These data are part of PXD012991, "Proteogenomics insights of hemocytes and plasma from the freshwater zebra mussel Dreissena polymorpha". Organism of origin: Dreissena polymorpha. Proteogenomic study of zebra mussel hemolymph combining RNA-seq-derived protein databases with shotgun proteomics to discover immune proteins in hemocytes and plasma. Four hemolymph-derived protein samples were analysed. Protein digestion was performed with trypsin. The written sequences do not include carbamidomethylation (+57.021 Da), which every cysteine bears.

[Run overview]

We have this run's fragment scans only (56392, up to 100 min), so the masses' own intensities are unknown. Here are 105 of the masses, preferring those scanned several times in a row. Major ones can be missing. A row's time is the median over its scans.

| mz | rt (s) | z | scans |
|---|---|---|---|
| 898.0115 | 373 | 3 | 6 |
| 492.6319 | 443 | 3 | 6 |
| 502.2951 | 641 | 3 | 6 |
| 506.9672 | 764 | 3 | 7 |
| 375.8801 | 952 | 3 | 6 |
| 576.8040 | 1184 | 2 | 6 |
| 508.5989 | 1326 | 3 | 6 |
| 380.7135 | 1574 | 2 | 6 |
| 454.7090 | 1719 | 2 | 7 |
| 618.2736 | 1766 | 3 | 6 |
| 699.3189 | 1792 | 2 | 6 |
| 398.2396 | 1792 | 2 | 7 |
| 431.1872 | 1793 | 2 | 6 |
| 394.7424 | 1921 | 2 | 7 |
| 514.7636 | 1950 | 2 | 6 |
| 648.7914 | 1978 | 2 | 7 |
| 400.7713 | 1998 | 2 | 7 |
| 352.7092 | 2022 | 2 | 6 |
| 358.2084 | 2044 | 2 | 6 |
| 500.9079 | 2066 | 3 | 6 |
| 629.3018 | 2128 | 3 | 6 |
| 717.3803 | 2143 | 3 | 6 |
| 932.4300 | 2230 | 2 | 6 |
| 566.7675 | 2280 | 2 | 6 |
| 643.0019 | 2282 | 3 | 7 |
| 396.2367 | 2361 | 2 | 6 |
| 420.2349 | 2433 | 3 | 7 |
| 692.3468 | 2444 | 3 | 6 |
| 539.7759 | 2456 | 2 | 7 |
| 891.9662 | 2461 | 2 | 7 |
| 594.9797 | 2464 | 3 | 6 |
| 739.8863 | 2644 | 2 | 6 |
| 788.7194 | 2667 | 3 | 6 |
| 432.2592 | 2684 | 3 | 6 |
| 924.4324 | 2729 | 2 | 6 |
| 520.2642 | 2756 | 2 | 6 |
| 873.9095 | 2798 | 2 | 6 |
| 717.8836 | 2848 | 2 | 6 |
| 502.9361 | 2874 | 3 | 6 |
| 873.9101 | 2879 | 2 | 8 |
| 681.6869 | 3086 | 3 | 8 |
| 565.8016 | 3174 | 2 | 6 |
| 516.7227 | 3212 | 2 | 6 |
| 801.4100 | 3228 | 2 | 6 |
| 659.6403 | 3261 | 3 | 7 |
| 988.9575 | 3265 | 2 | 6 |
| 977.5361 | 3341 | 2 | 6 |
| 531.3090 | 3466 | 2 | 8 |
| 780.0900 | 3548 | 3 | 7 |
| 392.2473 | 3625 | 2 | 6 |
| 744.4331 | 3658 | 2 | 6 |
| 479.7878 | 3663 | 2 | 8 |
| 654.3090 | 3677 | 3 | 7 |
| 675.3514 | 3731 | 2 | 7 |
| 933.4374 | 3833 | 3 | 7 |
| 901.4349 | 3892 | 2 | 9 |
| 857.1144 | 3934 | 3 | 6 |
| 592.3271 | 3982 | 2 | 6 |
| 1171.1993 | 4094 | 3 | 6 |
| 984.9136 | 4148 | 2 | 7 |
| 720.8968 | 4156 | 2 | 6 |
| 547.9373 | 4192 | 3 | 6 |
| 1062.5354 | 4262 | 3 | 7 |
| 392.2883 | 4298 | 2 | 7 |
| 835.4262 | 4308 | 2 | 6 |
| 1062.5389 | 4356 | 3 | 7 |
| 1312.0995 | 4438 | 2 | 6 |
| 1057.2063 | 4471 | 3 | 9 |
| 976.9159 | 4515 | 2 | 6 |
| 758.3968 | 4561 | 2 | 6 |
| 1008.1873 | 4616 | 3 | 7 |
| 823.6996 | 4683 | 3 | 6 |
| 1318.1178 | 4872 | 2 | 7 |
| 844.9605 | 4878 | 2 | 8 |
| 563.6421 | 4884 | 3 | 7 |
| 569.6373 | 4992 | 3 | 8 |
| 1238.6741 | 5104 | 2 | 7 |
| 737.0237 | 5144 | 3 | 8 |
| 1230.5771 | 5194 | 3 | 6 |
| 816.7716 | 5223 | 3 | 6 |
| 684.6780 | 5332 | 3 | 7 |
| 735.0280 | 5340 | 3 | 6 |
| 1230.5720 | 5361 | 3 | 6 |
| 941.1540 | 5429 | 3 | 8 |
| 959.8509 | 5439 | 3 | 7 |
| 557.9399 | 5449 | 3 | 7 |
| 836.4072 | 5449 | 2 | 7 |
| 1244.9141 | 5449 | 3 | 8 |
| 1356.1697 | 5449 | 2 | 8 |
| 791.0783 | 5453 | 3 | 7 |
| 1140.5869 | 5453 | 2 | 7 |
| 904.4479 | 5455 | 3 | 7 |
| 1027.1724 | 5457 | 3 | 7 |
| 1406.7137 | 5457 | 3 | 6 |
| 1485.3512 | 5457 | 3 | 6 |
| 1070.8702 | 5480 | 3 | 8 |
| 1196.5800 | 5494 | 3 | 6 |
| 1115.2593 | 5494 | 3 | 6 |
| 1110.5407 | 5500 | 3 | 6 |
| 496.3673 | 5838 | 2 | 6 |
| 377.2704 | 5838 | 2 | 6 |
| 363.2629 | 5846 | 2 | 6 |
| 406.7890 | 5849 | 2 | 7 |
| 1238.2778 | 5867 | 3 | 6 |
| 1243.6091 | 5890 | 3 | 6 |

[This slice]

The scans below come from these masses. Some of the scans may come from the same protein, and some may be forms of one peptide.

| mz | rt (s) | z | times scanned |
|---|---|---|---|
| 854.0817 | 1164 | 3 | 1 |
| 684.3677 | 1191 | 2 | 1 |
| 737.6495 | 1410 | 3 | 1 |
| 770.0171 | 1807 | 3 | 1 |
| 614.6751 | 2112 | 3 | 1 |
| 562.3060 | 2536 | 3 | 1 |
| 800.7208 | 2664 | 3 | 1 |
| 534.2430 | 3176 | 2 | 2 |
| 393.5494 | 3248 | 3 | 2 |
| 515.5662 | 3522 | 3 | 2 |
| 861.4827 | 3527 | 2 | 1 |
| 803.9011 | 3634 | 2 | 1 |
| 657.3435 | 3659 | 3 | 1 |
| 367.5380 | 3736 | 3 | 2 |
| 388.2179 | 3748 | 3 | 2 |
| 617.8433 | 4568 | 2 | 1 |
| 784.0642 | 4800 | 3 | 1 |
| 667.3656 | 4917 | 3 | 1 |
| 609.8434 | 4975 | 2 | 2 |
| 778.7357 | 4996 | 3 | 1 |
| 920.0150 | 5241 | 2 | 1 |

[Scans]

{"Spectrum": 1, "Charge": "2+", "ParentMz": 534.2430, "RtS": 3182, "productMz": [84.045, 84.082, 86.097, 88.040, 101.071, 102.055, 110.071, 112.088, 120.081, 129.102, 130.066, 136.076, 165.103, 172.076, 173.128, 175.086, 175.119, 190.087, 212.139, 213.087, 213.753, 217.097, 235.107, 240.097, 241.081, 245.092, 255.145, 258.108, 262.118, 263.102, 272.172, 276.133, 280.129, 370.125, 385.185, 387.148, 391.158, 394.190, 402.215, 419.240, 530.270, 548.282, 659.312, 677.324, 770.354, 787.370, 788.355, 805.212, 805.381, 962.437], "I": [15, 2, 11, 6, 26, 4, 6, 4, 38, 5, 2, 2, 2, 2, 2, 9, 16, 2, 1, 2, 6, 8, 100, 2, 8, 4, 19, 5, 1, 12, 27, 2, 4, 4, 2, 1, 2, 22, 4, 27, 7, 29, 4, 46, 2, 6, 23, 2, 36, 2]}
Top hit: DFQEEFPR [0.99]
Protein: Protein kinase domain-containing protein (DPMN_108067, A0A9D4K8C6)
Ion assignments: y1 (175.119), y2 (272.172), y3 (419.240), y4 (548.282), y5 (677.324), y6 (805.381), b2 (263.102), b3 (391.158), y2-17 (255.145), y3-17 (402.215), y4-18 (530.270), y5-18 (659.312), y6-18 (787.370), y6-17 (788.355), y6-18^2 (394.190), b2-18 (245.092), a1 (88.040), a2 (235.107), int(QE-18) (240.097), int(QE) (258.108), int(FQ) (276.133), int(QEE) (387.148), immonium E-18 (84.045), immonium Q (101.071), immonium E (102.055), immonium R-17 (112.088), immonium F (120.081)

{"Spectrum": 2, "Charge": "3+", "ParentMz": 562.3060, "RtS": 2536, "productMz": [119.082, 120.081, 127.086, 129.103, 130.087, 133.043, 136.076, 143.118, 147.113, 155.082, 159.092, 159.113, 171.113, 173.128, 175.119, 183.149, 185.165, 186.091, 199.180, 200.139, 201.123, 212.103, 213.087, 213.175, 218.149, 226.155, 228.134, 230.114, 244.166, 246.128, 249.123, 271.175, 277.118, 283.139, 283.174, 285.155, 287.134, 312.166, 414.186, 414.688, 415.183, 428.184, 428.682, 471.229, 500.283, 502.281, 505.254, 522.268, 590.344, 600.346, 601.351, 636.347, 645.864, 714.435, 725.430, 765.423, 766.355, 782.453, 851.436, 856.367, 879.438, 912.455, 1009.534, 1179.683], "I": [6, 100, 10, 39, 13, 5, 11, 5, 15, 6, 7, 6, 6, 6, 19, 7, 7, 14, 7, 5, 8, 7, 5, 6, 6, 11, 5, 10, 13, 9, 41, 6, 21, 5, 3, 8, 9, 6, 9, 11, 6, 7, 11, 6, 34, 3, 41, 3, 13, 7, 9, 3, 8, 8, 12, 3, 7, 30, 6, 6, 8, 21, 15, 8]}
Top hit: FETQGLNIGPKPANAK [0.90]
Protein: FYN-binding protein (DPMN_083797, A0A9D3YDM2)
Ion assignments: y1 (147.113), y2 (218.149), y5 (500.283), y7 (725.430), y8 (782.453), y12 (1179.683), y12^2 (590.344), b2 (277.118), y1-18 (129.103), y1-17 (130.087), y2-18 (200.139), y2-17 (201.123), y8-17 (765.423), y13-17^2 (645.864), a2 (249.123), int(GP-28) (127.086), int(GL-28) (143.118), int(GP) (155.082), int(GL) (171.113), int(TQ-18) (212.103), int(PK) (226.155), int(LN) (228.134), int(TQ) (230.114), int(PAN) (283.139), int(GPK) (283.174), int(GLN) (285.155), int(TQG) (287.134), immonium F (120.081)

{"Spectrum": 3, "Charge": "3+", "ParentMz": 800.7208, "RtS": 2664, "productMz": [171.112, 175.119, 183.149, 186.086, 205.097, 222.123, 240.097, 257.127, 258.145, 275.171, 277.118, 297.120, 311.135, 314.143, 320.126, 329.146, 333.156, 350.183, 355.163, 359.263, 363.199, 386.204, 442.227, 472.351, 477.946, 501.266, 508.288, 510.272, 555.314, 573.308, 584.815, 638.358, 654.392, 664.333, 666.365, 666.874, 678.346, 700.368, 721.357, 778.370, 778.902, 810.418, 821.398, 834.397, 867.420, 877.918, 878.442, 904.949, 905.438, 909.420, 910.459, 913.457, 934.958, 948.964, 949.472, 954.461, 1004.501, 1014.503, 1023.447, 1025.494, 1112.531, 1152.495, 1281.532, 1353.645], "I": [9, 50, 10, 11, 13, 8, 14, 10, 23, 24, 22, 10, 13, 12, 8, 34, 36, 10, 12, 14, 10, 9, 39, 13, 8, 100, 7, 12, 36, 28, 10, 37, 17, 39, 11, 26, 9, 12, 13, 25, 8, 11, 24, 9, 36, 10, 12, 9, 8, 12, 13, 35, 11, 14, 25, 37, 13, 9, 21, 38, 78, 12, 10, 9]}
Top hit: FGQQAALENASK[+43.0058]SASGGDKFTSR [0.70]; other [0.30]
Protein: FYN-binding protein (DPMN_083797, A0A9D3YDM2), if the peptide is right
Ion assignments: y1 (175.119), y3 (363.199), y4 (510.272), y5 (638.358), y7 (810.418), y8 (867.420), y9 (954.461), y10 (1025.494), y11 (1112.531), y14^2 (721.357), y15^2 (778.370), y18^2 (934.958), b2 (205.097), b3 (333.156), y13-17 (1353.645), y16-17^2 (834.397), int(GQQ) (314.143)

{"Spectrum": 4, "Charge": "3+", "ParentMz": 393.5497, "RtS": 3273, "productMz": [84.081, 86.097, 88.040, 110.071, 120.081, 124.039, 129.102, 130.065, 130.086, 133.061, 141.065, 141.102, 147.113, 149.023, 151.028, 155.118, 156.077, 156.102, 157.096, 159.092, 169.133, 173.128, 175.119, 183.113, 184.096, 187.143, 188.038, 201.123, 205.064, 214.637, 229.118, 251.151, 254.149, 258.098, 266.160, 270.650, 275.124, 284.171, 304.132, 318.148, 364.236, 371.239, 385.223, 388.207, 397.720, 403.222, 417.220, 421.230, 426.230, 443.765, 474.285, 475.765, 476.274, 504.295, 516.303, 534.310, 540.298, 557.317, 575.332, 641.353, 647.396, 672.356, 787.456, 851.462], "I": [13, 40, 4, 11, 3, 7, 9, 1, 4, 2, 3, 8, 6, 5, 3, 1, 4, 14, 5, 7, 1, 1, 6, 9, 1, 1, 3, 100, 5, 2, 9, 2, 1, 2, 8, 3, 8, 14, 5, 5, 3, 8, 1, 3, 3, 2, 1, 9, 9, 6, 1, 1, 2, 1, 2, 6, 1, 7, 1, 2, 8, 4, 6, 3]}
Top hit: DIVGM[+15.9949]LLHHK [0.99]
Protein: Protein kinase domain-containing protein (DPMN_108067, A0A9D4K8C6)
Ion assignments: y1 (147.113), y2 (284.171), y3 (421.230), y4 (534.310), y5 (647.396), y6^2 (397.720), y7 (851.462), y7^2 (426.230), y8^2 (475.765), b2 (229.118), y1-18 (129.102), y1-17 (130.086), y2-18 (266.160), y3-18 (403.222), y4-18 (516.303), y7-64 (787.456), y8-64^2 (443.765), a1 (88.040), a2 (201.123), int(VG) (157.096), int(GM[+15.9949]) (205.064), int(LH) (251.151), int(HH) (275.124), int(VGM[+15.9949]) (304.132), int(GM[+15.9949]L) (318.148), int(LLH) (364.236), int(LHH) (388.207), immonium K-17 (84.081), immonium L/I (86.097), immonium H (110.071)

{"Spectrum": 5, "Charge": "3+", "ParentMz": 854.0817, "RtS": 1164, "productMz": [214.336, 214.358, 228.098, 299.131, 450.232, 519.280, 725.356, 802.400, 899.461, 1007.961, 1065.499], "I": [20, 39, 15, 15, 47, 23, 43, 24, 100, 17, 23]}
Top hit: ASSAIVQNSTQKNDSEPPADKSER at M+1 [0.60]; other [0.40]
Protein: FYN-binding protein (DPMN_083797, A0A9D3YDM2), if the peptide is right
Ion assignments: y4 (519.280), y7 (802.400), y8 (899.461), y8^2 (450.232), y19^2 (1065.499), b3-18 (228.098), b4-18 (299.131)

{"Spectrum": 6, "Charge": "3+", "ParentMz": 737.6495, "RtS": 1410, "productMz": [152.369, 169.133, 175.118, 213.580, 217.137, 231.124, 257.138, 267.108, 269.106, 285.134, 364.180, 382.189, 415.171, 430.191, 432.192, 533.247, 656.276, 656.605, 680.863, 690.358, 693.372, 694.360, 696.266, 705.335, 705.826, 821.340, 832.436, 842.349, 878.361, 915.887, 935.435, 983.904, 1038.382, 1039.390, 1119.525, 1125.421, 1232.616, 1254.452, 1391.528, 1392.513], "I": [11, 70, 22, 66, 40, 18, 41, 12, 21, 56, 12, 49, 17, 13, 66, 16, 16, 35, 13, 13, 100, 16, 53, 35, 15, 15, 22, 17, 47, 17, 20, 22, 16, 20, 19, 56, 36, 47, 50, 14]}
Top hit: LMHFYKHESCGQCTPCR [0.99]
Protein: NADH dehydrogenase [ubiquinone] flavoprotein 1, mitochondrial (DPMN_073525, A0A9D4BZA5)
Ion assignments: y1 (175.118), y4 (533.247), y6 (821.340), y7 (878.361), y8 (1038.382), y9 (1125.421), y10 (1254.452), y11 (1391.528), y11^2 (696.266), y15^2 (983.904), y15^3 (656.276), b3 (382.189), y3-17 (415.171), b3-18 (364.180), a2 (217.137), y15^3 isotope (656.605), y8 isotope (1039.390)

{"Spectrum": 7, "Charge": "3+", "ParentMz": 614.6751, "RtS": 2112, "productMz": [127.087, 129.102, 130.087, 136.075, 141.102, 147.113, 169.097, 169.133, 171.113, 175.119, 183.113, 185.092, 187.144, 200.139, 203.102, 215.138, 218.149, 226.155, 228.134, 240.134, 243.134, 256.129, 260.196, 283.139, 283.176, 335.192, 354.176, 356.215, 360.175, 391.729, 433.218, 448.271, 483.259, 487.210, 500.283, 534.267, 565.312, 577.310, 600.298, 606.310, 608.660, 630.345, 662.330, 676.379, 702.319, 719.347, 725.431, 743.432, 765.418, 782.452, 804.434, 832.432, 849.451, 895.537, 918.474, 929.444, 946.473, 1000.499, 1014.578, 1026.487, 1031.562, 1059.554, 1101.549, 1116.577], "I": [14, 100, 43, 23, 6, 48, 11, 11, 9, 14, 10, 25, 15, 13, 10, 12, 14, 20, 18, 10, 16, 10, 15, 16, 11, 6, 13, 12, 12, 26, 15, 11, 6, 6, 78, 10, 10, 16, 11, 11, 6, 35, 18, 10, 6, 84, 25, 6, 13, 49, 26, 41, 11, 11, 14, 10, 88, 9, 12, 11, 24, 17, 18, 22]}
Top hit: RFETQGLNIGPKPANAK at M+1 [0.99]
Protein: FYN-binding protein (DPMN_083797, A0A9D3YDM2)
Ion assignments: y1 (147.113), y2 (218.149), y5 (500.283), y7 (725.431), y8 (782.452), y8^2 (391.729), y9 (895.537), y9^2 (448.271), b3 (433.218), b4 (534.267), b5 (662.330), b6 (719.347), b6^2 (360.175), b7 (832.432), b8 (946.473), b9 (1059.554), b10 (1116.577), y1-18 (129.102), y1-17 (130.087), y2-18 (200.139), y5-17 (483.259), y8-17 (765.418), b6-17 (702.319), b8-17 (929.444), a7 (804.434), a8 (918.474), a9 (1031.562), parent-17^3 (608.660), int(PA-28) (141.102), int(PA) (169.097), int(GL) (171.113), int(PK) (226.155), int(LN) (228.134), int(PAN) (283.139), int(GPK) (283.176), int(PANA) (354.176)

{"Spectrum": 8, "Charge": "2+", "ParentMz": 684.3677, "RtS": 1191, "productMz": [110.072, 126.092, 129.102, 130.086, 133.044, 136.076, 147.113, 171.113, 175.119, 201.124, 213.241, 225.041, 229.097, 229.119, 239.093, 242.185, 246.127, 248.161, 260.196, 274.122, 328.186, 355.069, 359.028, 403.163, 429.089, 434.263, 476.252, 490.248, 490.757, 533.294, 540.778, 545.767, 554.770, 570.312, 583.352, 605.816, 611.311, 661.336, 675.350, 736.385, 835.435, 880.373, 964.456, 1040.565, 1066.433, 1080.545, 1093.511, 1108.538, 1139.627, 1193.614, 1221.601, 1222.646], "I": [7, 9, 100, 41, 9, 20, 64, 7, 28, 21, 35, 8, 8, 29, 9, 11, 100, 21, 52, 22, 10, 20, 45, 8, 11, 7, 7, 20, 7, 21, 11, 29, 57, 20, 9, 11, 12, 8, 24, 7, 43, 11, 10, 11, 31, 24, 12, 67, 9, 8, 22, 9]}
Top hit: no confident match

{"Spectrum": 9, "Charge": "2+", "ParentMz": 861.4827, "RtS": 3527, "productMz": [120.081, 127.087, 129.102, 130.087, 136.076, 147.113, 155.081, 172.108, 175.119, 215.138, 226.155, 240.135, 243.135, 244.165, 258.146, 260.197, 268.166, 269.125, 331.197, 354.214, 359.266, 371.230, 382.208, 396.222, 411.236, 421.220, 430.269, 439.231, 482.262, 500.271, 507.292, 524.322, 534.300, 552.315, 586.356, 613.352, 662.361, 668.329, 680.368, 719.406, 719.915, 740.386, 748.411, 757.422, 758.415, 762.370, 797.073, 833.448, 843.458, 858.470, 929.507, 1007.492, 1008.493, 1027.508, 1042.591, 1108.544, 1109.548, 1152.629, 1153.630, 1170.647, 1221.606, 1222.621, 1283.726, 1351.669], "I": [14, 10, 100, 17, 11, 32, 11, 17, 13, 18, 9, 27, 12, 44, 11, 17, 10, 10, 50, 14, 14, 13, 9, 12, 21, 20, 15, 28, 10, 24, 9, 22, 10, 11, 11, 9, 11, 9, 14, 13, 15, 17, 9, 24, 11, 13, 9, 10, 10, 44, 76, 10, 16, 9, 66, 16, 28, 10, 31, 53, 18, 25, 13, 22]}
Top hit: IGGGPGLQLATGNGVVSPK [0.99]
Protein: FYN-binding protein (DPMN_083797, A0A9D3YDM2)
Ion assignments: y1 (147.113), y2 (244.165), y3 (331.197), y4 (430.269), y6 (586.356), y8 (757.422), y9 (858.470), y10 (929.507), y11 (1042.591), y12 (1170.647), y13 (1283.726), y15^2 (719.406), b5 (382.208), b6 (439.231), b7 (552.315), b8 (680.368), y1-18 (129.102), y1-17 (130.087), y2-18 (226.155), y8-17 (740.386), y12-18 (1152.629), y12-17 (1153.630), b6-18 (421.220), b7-18 (534.300), b8-18 (662.361), a5 (354.214), a6 (411.236), a7 (524.322), int(GP-28) (127.087), int(GP) (155.081), int(PGL) (268.166), int(GGGP) (269.125), int(PGLQ) (396.222)
Another precursor seems to contribute: IEKELTEMCEVVIK/2 at m/z 860.95, with b2 (243.135), y2 (260.197), y3 (359.266), b3 (371.230), b4 (500.271), b5 (613.352), y8 (1007.492), y9 (1108.544)

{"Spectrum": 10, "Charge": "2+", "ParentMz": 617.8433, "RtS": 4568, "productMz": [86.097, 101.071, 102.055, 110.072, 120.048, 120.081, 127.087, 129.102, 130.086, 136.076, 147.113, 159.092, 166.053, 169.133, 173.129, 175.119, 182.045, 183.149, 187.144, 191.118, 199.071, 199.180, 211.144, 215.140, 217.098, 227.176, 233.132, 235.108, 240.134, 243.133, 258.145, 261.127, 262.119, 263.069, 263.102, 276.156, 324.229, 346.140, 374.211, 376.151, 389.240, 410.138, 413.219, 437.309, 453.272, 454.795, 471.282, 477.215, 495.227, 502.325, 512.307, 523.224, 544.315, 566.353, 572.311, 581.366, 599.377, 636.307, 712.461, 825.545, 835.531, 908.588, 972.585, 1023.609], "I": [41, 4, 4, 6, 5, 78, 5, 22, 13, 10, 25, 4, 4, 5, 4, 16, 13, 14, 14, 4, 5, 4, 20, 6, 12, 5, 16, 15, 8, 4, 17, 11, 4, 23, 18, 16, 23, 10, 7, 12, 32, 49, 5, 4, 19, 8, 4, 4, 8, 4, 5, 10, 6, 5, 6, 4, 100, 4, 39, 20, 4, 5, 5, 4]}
Top hit: FDM[+15.9949]IIPILEK [0.99]
Protein: Protein kinase domain-containing protein (DPMN_108067, A0A9D4K8C6)
Ion assignments: y1 (147.113), y2 (276.156), y3 (389.240), y4 (502.325), y5 (599.377), y6 (712.461), y7 (825.545), y8 (972.585), b2 (263.102), b3 (410.138), b4 (523.224), b5 (636.307), y1-18 (129.102), y1-17 (130.086), y2-18 (258.145), y5-18 (581.366), y8-64 (908.588), y9-64 (1023.609), b3-64 (346.140), b5-64 (572.311), a2 (235.108), a4 (495.227), int(IP-28) (183.149), int(II-28) (199.180), int(IP) (211.144), int(LE-28) (215.140), int(II) (227.176), int(M[+15.9949]I-28) (233.132), int(LE) (243.133), int(M[+15.9949]I) (261.127), int(DM[+15.9949]) (263.069), int(IIP) (324.229), int(M[+15.9949]II) (374.211), int(DM[+15.9949]I) (376.151), int(IIPI) (437.309), int(PILE) (453.272), immonium L/I (86.097), immonium E (102.055), immonium F (120.081)

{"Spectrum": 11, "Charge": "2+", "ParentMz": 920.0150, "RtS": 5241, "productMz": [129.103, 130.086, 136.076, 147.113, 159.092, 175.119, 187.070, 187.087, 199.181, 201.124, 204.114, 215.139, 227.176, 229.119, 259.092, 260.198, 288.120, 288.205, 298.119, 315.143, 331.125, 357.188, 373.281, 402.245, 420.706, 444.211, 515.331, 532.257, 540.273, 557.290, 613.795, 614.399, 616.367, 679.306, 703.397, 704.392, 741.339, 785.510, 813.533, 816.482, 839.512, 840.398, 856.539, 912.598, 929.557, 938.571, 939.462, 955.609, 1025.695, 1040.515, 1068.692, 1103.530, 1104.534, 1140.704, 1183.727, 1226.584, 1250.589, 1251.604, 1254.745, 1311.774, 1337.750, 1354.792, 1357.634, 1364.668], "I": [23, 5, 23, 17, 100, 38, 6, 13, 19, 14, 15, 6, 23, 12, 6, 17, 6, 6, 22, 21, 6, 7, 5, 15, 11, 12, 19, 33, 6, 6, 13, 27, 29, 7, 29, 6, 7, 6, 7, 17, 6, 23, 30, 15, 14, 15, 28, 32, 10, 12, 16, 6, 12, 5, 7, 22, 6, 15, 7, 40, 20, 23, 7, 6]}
Top hit: GLWQGNDIVAK[+43.0058]VLNLR [0.90]
Protein: Protein kinase domain-containing protein (DPMN_108067, A0A9D4K8C6)
Ion assignments: y1 (175.119), y2 (288.205), y3 (402.245), y4 (515.331), y5 (614.399), y6 (785.510), y7 (856.539), y8 (955.609), y9 (1068.692), y10 (1183.727), y12 (1354.792), b3 (357.188), y7-17 (839.512), y8-17 (938.571), y12-17 (1337.750), immonium W (159.092)

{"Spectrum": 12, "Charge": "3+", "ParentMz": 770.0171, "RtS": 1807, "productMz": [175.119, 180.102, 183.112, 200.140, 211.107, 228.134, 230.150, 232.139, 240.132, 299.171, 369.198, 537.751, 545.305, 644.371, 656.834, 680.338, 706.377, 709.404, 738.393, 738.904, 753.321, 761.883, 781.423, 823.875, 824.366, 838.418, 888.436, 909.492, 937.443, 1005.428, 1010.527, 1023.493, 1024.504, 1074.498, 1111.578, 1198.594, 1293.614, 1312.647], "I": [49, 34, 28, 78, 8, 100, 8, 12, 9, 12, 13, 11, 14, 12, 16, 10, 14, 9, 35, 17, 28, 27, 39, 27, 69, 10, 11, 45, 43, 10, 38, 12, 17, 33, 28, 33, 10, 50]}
Top hit: INATNM[+15.9949]GDDTALHLACSHGHR at M+1 [0.90]; INATN[+0.9840]M[+15.9949]GDDTALHLACSHGHR [0.10]
Protein: Protein kinase domain-containing protein (DPMN_108067, A0A9D4K8C6)
Ion assignments, assuming the first: y1 (175.119), y3 (369.198), y6 (753.321), y7 (824.366), y8 (937.443), y9 (1074.498), y9^2 (537.751), y12^2 (680.338), y15^2 (823.875), b2 (228.134), b3 (299.171), b2-17 (211.107), a2 (200.140)

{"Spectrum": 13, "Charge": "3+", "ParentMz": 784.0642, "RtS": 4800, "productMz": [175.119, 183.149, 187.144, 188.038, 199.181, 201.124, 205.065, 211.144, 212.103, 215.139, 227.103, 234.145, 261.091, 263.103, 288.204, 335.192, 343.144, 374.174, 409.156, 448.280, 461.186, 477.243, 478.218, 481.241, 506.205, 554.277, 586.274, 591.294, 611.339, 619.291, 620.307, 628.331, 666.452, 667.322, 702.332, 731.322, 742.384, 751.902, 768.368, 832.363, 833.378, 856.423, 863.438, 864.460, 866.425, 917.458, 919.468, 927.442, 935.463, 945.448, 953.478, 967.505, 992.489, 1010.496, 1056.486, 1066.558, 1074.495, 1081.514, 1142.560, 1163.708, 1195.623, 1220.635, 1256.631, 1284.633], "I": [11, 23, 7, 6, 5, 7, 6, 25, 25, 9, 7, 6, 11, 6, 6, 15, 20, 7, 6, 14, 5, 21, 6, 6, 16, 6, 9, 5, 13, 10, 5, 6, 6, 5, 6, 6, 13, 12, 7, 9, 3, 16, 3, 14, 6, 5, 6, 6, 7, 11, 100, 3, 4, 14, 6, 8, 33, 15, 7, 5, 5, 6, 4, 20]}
Top hit: GM[+15.9949]EFLHTLEPLIPNMYLTSK [0.99]
Protein: Protein kinase domain-containing protein (DPMN_108067, A0A9D4K8C6)
Ion assignments: y2 (234.145), y3 (335.192), y4 (448.280), y5 (611.339), y6 (742.384), y7 (856.423), y8 (953.478), y8^2 (477.243), y9 (1066.558), b2 (205.065), b6 (731.322), b7 (832.363), b8 (945.448), b9 (1074.495), b10^2 (586.274), b11 (1284.633), y8-18 (935.463), b6-64 (667.322), b7-64 (768.368), b8-18 (927.442), b9-64 (1010.496), b9-18 (1056.486), b11-64 (1220.635), a8 (917.458), a11 (1256.631), int(PL-28) (183.149), int(TL-28) (187.144), int(PL) (211.144), int(PN) (212.103), int(TL) (215.139), int(EP) (227.103), int(PNM) (343.144), int(NMY) (409.156), int(HTLE) (481.241), int(PNMY) (506.205), int(PNMYL) (619.291)

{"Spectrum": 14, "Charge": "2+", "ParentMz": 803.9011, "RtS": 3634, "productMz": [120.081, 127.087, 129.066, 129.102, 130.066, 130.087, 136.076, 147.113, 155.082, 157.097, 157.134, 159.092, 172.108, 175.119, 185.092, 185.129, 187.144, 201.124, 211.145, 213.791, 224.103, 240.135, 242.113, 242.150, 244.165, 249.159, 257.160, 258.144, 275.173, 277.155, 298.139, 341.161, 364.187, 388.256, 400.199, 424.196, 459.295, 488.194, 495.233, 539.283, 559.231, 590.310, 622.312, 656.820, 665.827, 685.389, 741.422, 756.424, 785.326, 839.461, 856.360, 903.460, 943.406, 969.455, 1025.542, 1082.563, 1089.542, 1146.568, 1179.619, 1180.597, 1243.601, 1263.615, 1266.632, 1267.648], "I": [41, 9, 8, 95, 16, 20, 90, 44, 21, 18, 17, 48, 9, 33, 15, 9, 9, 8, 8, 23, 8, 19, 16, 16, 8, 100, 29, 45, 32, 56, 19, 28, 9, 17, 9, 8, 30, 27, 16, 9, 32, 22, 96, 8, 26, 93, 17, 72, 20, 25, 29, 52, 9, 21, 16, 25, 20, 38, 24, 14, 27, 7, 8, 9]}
Top hit: LYSPGWM[+15.9949]APEALQK [0.99]
Protein: Protein kinase domain-containing protein (DPMN_108067, A0A9D4K8C6)
Ion assignments: y1 (147.113), y2 (275.173), y3 (388.256), y4 (459.295), y6 (685.389), y7 (756.424), y8 (903.460), y9 (1089.542), y10 (1146.568), y11^2 (622.312), y12^2 (665.827), b2 (277.155), b3 (364.187), y1-18 (129.102), y1-17 (130.087), y2-18 (257.160), y2-17 (258.144), y8-64 (839.461), y9-64 (1025.542), y10-64 (1082.563), y11-64 (1179.619), y11-64^2 (590.310), y12-18^2 (656.820), a2 (249.159), int(PG-28) (127.087), int(PG) (155.082), int(SP-28) (157.097), int(AL-28) (157.134), int(SP) (185.092), int(AL) (185.129), int(SPG-18) (224.103), int(SPG) (242.113), int(LQ) (242.150), int(APE) (298.139), int(PGW) (341.161), int(PGWM[+15.9949]) (488.194), int(PEALQ) (539.283), int(PGWM[+15.9949]A) (559.231), immonium Y (136.076), immonium W (159.092)

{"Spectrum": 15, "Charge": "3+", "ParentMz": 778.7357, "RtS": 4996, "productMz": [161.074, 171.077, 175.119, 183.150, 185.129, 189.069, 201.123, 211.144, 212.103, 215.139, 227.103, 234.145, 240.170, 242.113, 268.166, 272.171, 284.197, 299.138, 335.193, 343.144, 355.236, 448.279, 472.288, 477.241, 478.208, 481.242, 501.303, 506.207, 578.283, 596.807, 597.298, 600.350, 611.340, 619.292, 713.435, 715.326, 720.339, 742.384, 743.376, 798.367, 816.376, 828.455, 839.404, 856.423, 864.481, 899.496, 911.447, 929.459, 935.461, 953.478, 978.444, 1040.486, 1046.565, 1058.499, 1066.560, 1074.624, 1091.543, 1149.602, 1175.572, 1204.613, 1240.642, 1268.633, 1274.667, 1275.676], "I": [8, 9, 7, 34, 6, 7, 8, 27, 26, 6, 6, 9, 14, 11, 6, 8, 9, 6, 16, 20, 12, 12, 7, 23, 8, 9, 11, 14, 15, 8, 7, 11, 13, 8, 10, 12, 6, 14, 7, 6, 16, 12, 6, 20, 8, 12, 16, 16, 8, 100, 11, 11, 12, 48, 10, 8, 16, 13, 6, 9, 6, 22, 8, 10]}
Against scan 13, this peptide measures about 15.99 Da lighter. Shared peaks include scan 13's y3, y4, y5, y6, y7, y8, y8^2 and y9. Shifted by that mass, divided by the ion's charge: that scan's b6 to 715.326, b7 to 816.376, b8 to 929.459, b9 to 1058.499, b10^2 to 578.283.
Top hit: GMEFLHTLEPLIPNMYLTSK [0.99]
Protein: Protein kinase domain-containing protein (DPMN_108067, A0A9D4K8C6)
Ion assignments: y2 (234.145), y3 (335.193), y4 (448.279), y5 (611.340), y6 (742.384), y7 (856.423), y8 (953.478), y8^2 (477.241), y9 (1066.560), b2 (189.069), b6 (715.326), b7 (816.376), b8 (929.459), b9 (1058.499), b10^2 (578.283), b11 (1268.633), y7-17 (839.404), y8-18 (935.461), b7-18 (798.367), b8-18 (911.447), b9-18 (1040.486), a2 (161.074), a11 (1240.642), int(PL-28) (183.150), int(PL) (211.144), int(PN) (212.103), int(TL) (215.139), int(EP) (227.103), int(PNM) (343.144), int(HTLE) (481.242), int(PNMY) (506.207), int(PNMYL) (619.292), int(PNMYLT) (720.339)

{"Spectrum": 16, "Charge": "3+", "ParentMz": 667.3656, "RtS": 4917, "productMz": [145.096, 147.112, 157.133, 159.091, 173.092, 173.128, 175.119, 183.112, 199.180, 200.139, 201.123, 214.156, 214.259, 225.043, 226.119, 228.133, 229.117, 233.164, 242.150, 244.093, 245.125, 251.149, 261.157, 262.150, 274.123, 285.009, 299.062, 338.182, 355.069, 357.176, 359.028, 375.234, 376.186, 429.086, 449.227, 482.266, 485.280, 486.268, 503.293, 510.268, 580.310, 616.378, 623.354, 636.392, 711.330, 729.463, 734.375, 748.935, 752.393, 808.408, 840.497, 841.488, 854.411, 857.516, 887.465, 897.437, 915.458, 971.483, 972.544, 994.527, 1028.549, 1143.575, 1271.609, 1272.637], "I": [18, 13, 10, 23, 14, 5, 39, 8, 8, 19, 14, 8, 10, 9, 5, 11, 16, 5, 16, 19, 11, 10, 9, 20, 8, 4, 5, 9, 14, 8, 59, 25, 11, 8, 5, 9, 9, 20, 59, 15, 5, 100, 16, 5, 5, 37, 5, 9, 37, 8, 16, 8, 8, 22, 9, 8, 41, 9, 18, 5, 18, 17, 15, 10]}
Top hit: TASLHLEYLDQLLQLSR [0.99]
Protein: Aminopeptidase (DPMN_193970, A0A9D3Y1E4)
Ion assignments: y1 (175.119), y2 (262.150), y3 (375.234), y4 (503.293), y5 (616.378), y6 (729.463), y7 (857.516), y8 (972.544), b2 (173.092), b5 (510.268), b6 (623.354), b7 (752.393), b8 (915.458), b9 (1028.549), b10 (1143.575), b11 (1271.609), y2-17 (245.125), y4-18 (485.280), y4-17 (486.268), y7-17 (840.497), b7-18 (734.375), b8-18 (897.437), b8-18^2 (449.227), a2 (145.096), a8 (887.465), int(SL-28) (173.128), int(SL-18) (183.112), int(SL) (201.123), int(QL-28) (214.156), int(LD) (229.117), int(QL) (242.150), int(DQ) (244.093), int(LH) (251.149), int(SLH) (338.182), int(LDQ) (357.176)

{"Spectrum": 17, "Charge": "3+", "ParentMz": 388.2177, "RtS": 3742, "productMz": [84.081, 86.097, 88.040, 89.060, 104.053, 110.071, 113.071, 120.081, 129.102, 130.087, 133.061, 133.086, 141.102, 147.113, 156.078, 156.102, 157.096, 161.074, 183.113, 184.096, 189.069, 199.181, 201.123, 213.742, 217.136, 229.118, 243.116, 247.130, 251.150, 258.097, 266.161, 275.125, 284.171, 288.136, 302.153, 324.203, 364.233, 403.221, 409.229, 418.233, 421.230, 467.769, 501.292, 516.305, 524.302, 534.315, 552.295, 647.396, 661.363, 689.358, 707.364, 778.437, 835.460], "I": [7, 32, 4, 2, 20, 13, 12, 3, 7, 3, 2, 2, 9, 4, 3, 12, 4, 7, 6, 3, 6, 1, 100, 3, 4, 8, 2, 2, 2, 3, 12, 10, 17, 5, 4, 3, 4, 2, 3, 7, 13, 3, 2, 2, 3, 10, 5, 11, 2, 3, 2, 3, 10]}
Against scan 4, this peptide measures about 16.00 Da lighter. Shared peaks include that scan's b2, y1, y2, y3, y4 and y5. Moved by the same mass, divided by the ion's charge: scan 4's y7 to 835.460, y7^2 to 418.233, y8^2 to 467.769.
Top hit: DIVGMLLHHK [0.99]
Protein: Protein kinase domain-containing protein (DPMN_108067, A0A9D4K8C6)
Ion assignments: y1 (147.113), y2 (284.171), y3 (421.230), y4 (534.315), y5 (647.396), y5^2 (324.203), y6 (778.437), y7 (835.460), y7^2 (418.233), y8^2 (467.769), b2 (229.118), y1-18 (129.102), y1-17 (130.087), y2-18 (266.161), y3-18 (403.221), y4-18 (516.305), a1 (88.040), a2 (201.123), int(VG) (157.096), int(GM-28) (161.074), int(GM) (189.069), int(HH-28) (247.130), int(LH) (251.150), int(HH) (275.125), int(VGM) (288.136), int(GML) (302.153), int(LLH) (364.233), int(LLHH) (501.292), immonium K-17 (84.081), immonium L/I (86.097), immonium M (104.053), immonium H (110.071)

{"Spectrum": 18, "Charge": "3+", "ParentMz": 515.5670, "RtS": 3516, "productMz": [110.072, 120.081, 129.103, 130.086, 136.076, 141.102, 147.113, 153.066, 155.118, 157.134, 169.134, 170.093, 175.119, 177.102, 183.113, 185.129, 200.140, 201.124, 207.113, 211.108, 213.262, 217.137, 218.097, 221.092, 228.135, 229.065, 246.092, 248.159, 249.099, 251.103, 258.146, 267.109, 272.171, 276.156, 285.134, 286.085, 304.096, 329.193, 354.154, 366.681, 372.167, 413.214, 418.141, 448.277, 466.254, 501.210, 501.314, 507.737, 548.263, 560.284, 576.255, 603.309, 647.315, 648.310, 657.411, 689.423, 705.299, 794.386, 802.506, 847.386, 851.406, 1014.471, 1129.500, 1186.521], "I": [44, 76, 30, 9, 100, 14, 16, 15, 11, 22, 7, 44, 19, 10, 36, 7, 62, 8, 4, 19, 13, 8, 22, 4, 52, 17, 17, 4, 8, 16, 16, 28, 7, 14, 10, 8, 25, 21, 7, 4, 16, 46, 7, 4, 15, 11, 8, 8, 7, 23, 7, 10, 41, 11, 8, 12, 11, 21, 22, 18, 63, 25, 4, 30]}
Top hit: INMGDYGFSFHEK [0.99]
Protein: Protein kinase domain-containing protein (DPMN_108067, A0A9D4K8C6)
Ion assignments: y1 (147.113), y2 (276.156), y3 (413.214), y3^2 (207.113), y4 (560.284), y5 (647.315), y6 (794.386), y7 (851.406), y8 (1014.471), y8^2 (507.737), y9 (1129.500), y10 (1186.521), b2 (228.135), y1-18 (129.103), y1-17 (130.086), y2-18 (258.146), b2-17 (211.108), a2 (200.140), int(NM-28) (218.097), int(YG) (221.092), int(NM) (246.092), int(HE-18) (249.099), int(HE) (267.109), int(FH) (285.134), int(MGD) (304.096), int(SFH-18) (354.154), int(SFH) (372.167), int(NMGD) (418.141), int(SFHE) (501.210), immonium H (110.072), immonium F (120.081), immonium Y (136.076)

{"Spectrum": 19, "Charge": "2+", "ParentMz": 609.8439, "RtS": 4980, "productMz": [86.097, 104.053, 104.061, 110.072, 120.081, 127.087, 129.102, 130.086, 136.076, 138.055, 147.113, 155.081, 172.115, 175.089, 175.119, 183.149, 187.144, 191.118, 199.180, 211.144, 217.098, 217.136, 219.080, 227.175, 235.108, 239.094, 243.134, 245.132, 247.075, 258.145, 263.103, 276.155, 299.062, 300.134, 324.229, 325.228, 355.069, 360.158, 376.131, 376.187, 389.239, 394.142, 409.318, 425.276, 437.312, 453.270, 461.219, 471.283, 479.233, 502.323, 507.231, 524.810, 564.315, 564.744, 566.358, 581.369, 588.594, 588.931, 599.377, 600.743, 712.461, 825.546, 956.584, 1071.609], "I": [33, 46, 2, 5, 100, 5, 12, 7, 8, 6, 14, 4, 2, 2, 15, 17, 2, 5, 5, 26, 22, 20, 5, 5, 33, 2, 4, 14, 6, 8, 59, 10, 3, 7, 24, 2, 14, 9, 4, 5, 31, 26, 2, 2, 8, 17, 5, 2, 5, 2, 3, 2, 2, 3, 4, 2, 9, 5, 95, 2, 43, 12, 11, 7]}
Relative to scan 10, the neutral mass is about 16.00 Da lighter. Shared peaks include that scan's b2, y1, y2, y3, y4, y5, y6 and y7. Shifted by that mass: scan 10's b3 to 394.142, b4 to 507.231, y8 to 956.584.
Top hit: FDMIIPILEK [0.99]
Protein: Protein kinase domain-containing protein (DPMN_108067, A0A9D4K8C6)
Ion assignments: y1 (147.113), y2 (276.155), y3 (389.239), y4 (502.323), y5 (599.377), y6 (712.461), y7 (825.546), y8 (956.584), y9 (1071.609), b2 (263.103), b3 (394.142), b4 (507.231), y1-18 (129.102), y1-17 (130.086), y2-18 (258.145), y5-18 (581.369), b3-18 (376.131), a2 (235.108), a4 (479.233), int(IP-28) (183.149), int(II-28) (199.180), int(IP) (211.144), int(MI-28) (217.136), int(DM-28) (219.080), int(II) (227.175), int(LE) (243.134), int(MI) (245.132), int(DM) (247.075), int(IIP) (324.229), int(DMI) (360.158), int(IIPI) (437.312), int(PILE) (453.270), immonium L/I (86.097), immonium M (104.053), immonium F (120.081)

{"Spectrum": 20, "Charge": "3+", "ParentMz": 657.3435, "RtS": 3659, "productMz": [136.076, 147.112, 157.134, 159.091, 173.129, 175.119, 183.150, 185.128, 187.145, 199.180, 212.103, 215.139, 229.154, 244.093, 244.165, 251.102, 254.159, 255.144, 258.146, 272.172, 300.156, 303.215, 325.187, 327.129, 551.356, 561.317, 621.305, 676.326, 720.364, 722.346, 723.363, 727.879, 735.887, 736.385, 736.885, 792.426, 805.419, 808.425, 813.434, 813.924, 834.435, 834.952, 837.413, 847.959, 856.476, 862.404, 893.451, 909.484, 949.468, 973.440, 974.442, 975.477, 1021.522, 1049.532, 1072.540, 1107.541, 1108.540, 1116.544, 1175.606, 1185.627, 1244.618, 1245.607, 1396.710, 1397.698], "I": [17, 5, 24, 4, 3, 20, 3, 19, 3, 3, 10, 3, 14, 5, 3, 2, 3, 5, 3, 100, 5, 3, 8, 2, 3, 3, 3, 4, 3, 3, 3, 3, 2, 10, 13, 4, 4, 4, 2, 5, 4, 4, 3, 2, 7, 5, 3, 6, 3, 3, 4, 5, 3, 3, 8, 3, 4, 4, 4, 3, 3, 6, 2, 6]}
Top hit: ALLCSLHTVLWEDEKR [0.90]
Protein: Cyclin-G-associated kinase (DPMN_056752, A0A9D4CT46)
Ion assignments: y1 (175.119), y2 (303.215), y5 (676.326), y6 (862.404), y9 (1175.606), y14^2 (893.451), b2 (185.128), a2 (157.134), immonium W (159.091)

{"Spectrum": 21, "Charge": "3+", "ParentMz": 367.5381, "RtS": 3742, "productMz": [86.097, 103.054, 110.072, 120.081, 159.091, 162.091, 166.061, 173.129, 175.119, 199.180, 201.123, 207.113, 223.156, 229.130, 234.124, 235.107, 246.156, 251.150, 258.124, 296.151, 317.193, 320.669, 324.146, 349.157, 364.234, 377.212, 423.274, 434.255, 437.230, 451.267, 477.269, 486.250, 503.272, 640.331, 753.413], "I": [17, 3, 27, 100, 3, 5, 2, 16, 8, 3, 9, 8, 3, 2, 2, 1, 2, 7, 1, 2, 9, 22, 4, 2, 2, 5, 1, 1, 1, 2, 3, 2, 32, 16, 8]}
Top hit: FSLLHWAAR [0.99]
Protein: Protein kinase domain-containing protein (DPMN_108067, A0A9D4K8C6)
Ion assignments: y1 (175.119), y2 (246.156), y3 (317.193), y4 (503.272), y5 (640.331), y5^2 (320.669), y6 (753.413), y6^2 (377.212), y8^2 (477.269), b2 (235.107), y2-17 (229.130), y4-17 (486.250), a2 (207.113), int(SL-28) (173.129), int(SL) (201.123), int(LH-28) (223.156), int(LH) (251.150), int(WA) (258.124), int(HW-28) (296.151), int(HW) (324.146), int(LLH) (364.234), int(LHW) (437.230), int(SLLH) (451.267), immonium L/I (86.097), immonium H (110.072), immonium F (120.081), immonium W (159.091)

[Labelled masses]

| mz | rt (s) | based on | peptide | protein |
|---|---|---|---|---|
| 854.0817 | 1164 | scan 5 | ASSAIVQNSTQKNDSEPPADKSER at M+1 (uncertain) | FYN-binding protein (A0A9D3YDM2), if the peptide is right |
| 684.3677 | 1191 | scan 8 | unknown | - |
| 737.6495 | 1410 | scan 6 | LMHFYKHESCGQCTPCR | NADH dehydrogenase [ubiquinone] flavoprotein 1, mitochondrial (A0A9D4BZA5) |
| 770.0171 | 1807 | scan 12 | INATNM[+15.9949]GDDTALHLACSHGHR at M+1 | Protein kinase domain-containing protein (A0A9D4K8C6) |
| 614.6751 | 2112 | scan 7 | RFETQGLNIGPKPANAK at M+1 | FYN-binding protein (A0A9D3YDM2) |
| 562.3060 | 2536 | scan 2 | FETQGLNIGPKPANAK | FYN-binding protein (A0A9D3YDM2) |
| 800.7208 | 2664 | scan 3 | FGQQAALENASK[+43.0058]SASGGDKFTSR (uncertain) | FYN-binding protein (A0A9D3YDM2), if the peptide is right |
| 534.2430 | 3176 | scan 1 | DFQEEFPR | Protein kinase domain-containing protein (A0A9D4K8C6) |
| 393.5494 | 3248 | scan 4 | DIVGM[+15.9949]LLHHK | Protein kinase domain-containing protein (A0A9D4K8C6) |
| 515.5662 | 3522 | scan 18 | INMGDYGFSFHEK | Protein kinase domain-containing protein (A0A9D4K8C6) |
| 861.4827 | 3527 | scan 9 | IGGGPGLQLATGNGVVSPK | FYN-binding protein (A0A9D3YDM2) |
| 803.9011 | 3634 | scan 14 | LYSPGWM[+15.9949]APEALQK | Protein kinase domain-containing protein (A0A9D4K8C6) |
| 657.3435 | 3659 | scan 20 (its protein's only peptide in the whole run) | ALLCSLHTVLWEDEKR | Cyclin-G-associated kinase (A0A9D4CT46) (rests on one peptide) |
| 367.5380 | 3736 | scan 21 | FSLLHWAAR | Protein kinase domain-containing protein (A0A9D4K8C6) |
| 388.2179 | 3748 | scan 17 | DIVGMLLHHK | Protein kinase domain-containing protein (A0A9D4K8C6) |
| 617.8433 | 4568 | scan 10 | FDM[+15.9949]IIPILEK | Protein kinase domain-containing protein (A0A9D4K8C6) |
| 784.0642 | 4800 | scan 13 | GM[+15.9949]EFLHTLEPLIPNMYLTSK | Protein kinase domain-containing protein (A0A9D4K8C6) |
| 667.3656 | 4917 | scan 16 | TASLHLEYLDQLLQLSR | Aminopeptidase (A0A9D3Y1E4) |
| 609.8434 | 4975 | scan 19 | FDMIIPILEK | Protein kinase domain-containing protein (A0A9D4K8C6) |
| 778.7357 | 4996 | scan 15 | GMEFLHTLEPLIPNMYLTSK | Protein kinase domain-containing protein (A0A9D4K8C6) |
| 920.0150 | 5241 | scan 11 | GLWQGNDIVAK[+43.0058]VLNLR | Protein kinase domain-containing protein (A0A9D4K8C6) |

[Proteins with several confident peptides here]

- Scans 1, 4, 10, 11, 12, 13, 14, 15, 17, 18, 19 and 21: 9 peptides of Protein kinase domain-containing protein (DPMN_108067, A0A9D4K8C6). These scans cover residues 35-43, 60-90, 209-224, 233-240, 301-320, 332-344, 347-360 and 436-445 of its 445 residues.
- Scans 2, 7 and 9: 3 peptides of FYN-binding protein (DPMN_083797, A0A9D3YDM2). These scans cover residues 28-63 of its 621 residues. Scans 3 and 5 may belong here too.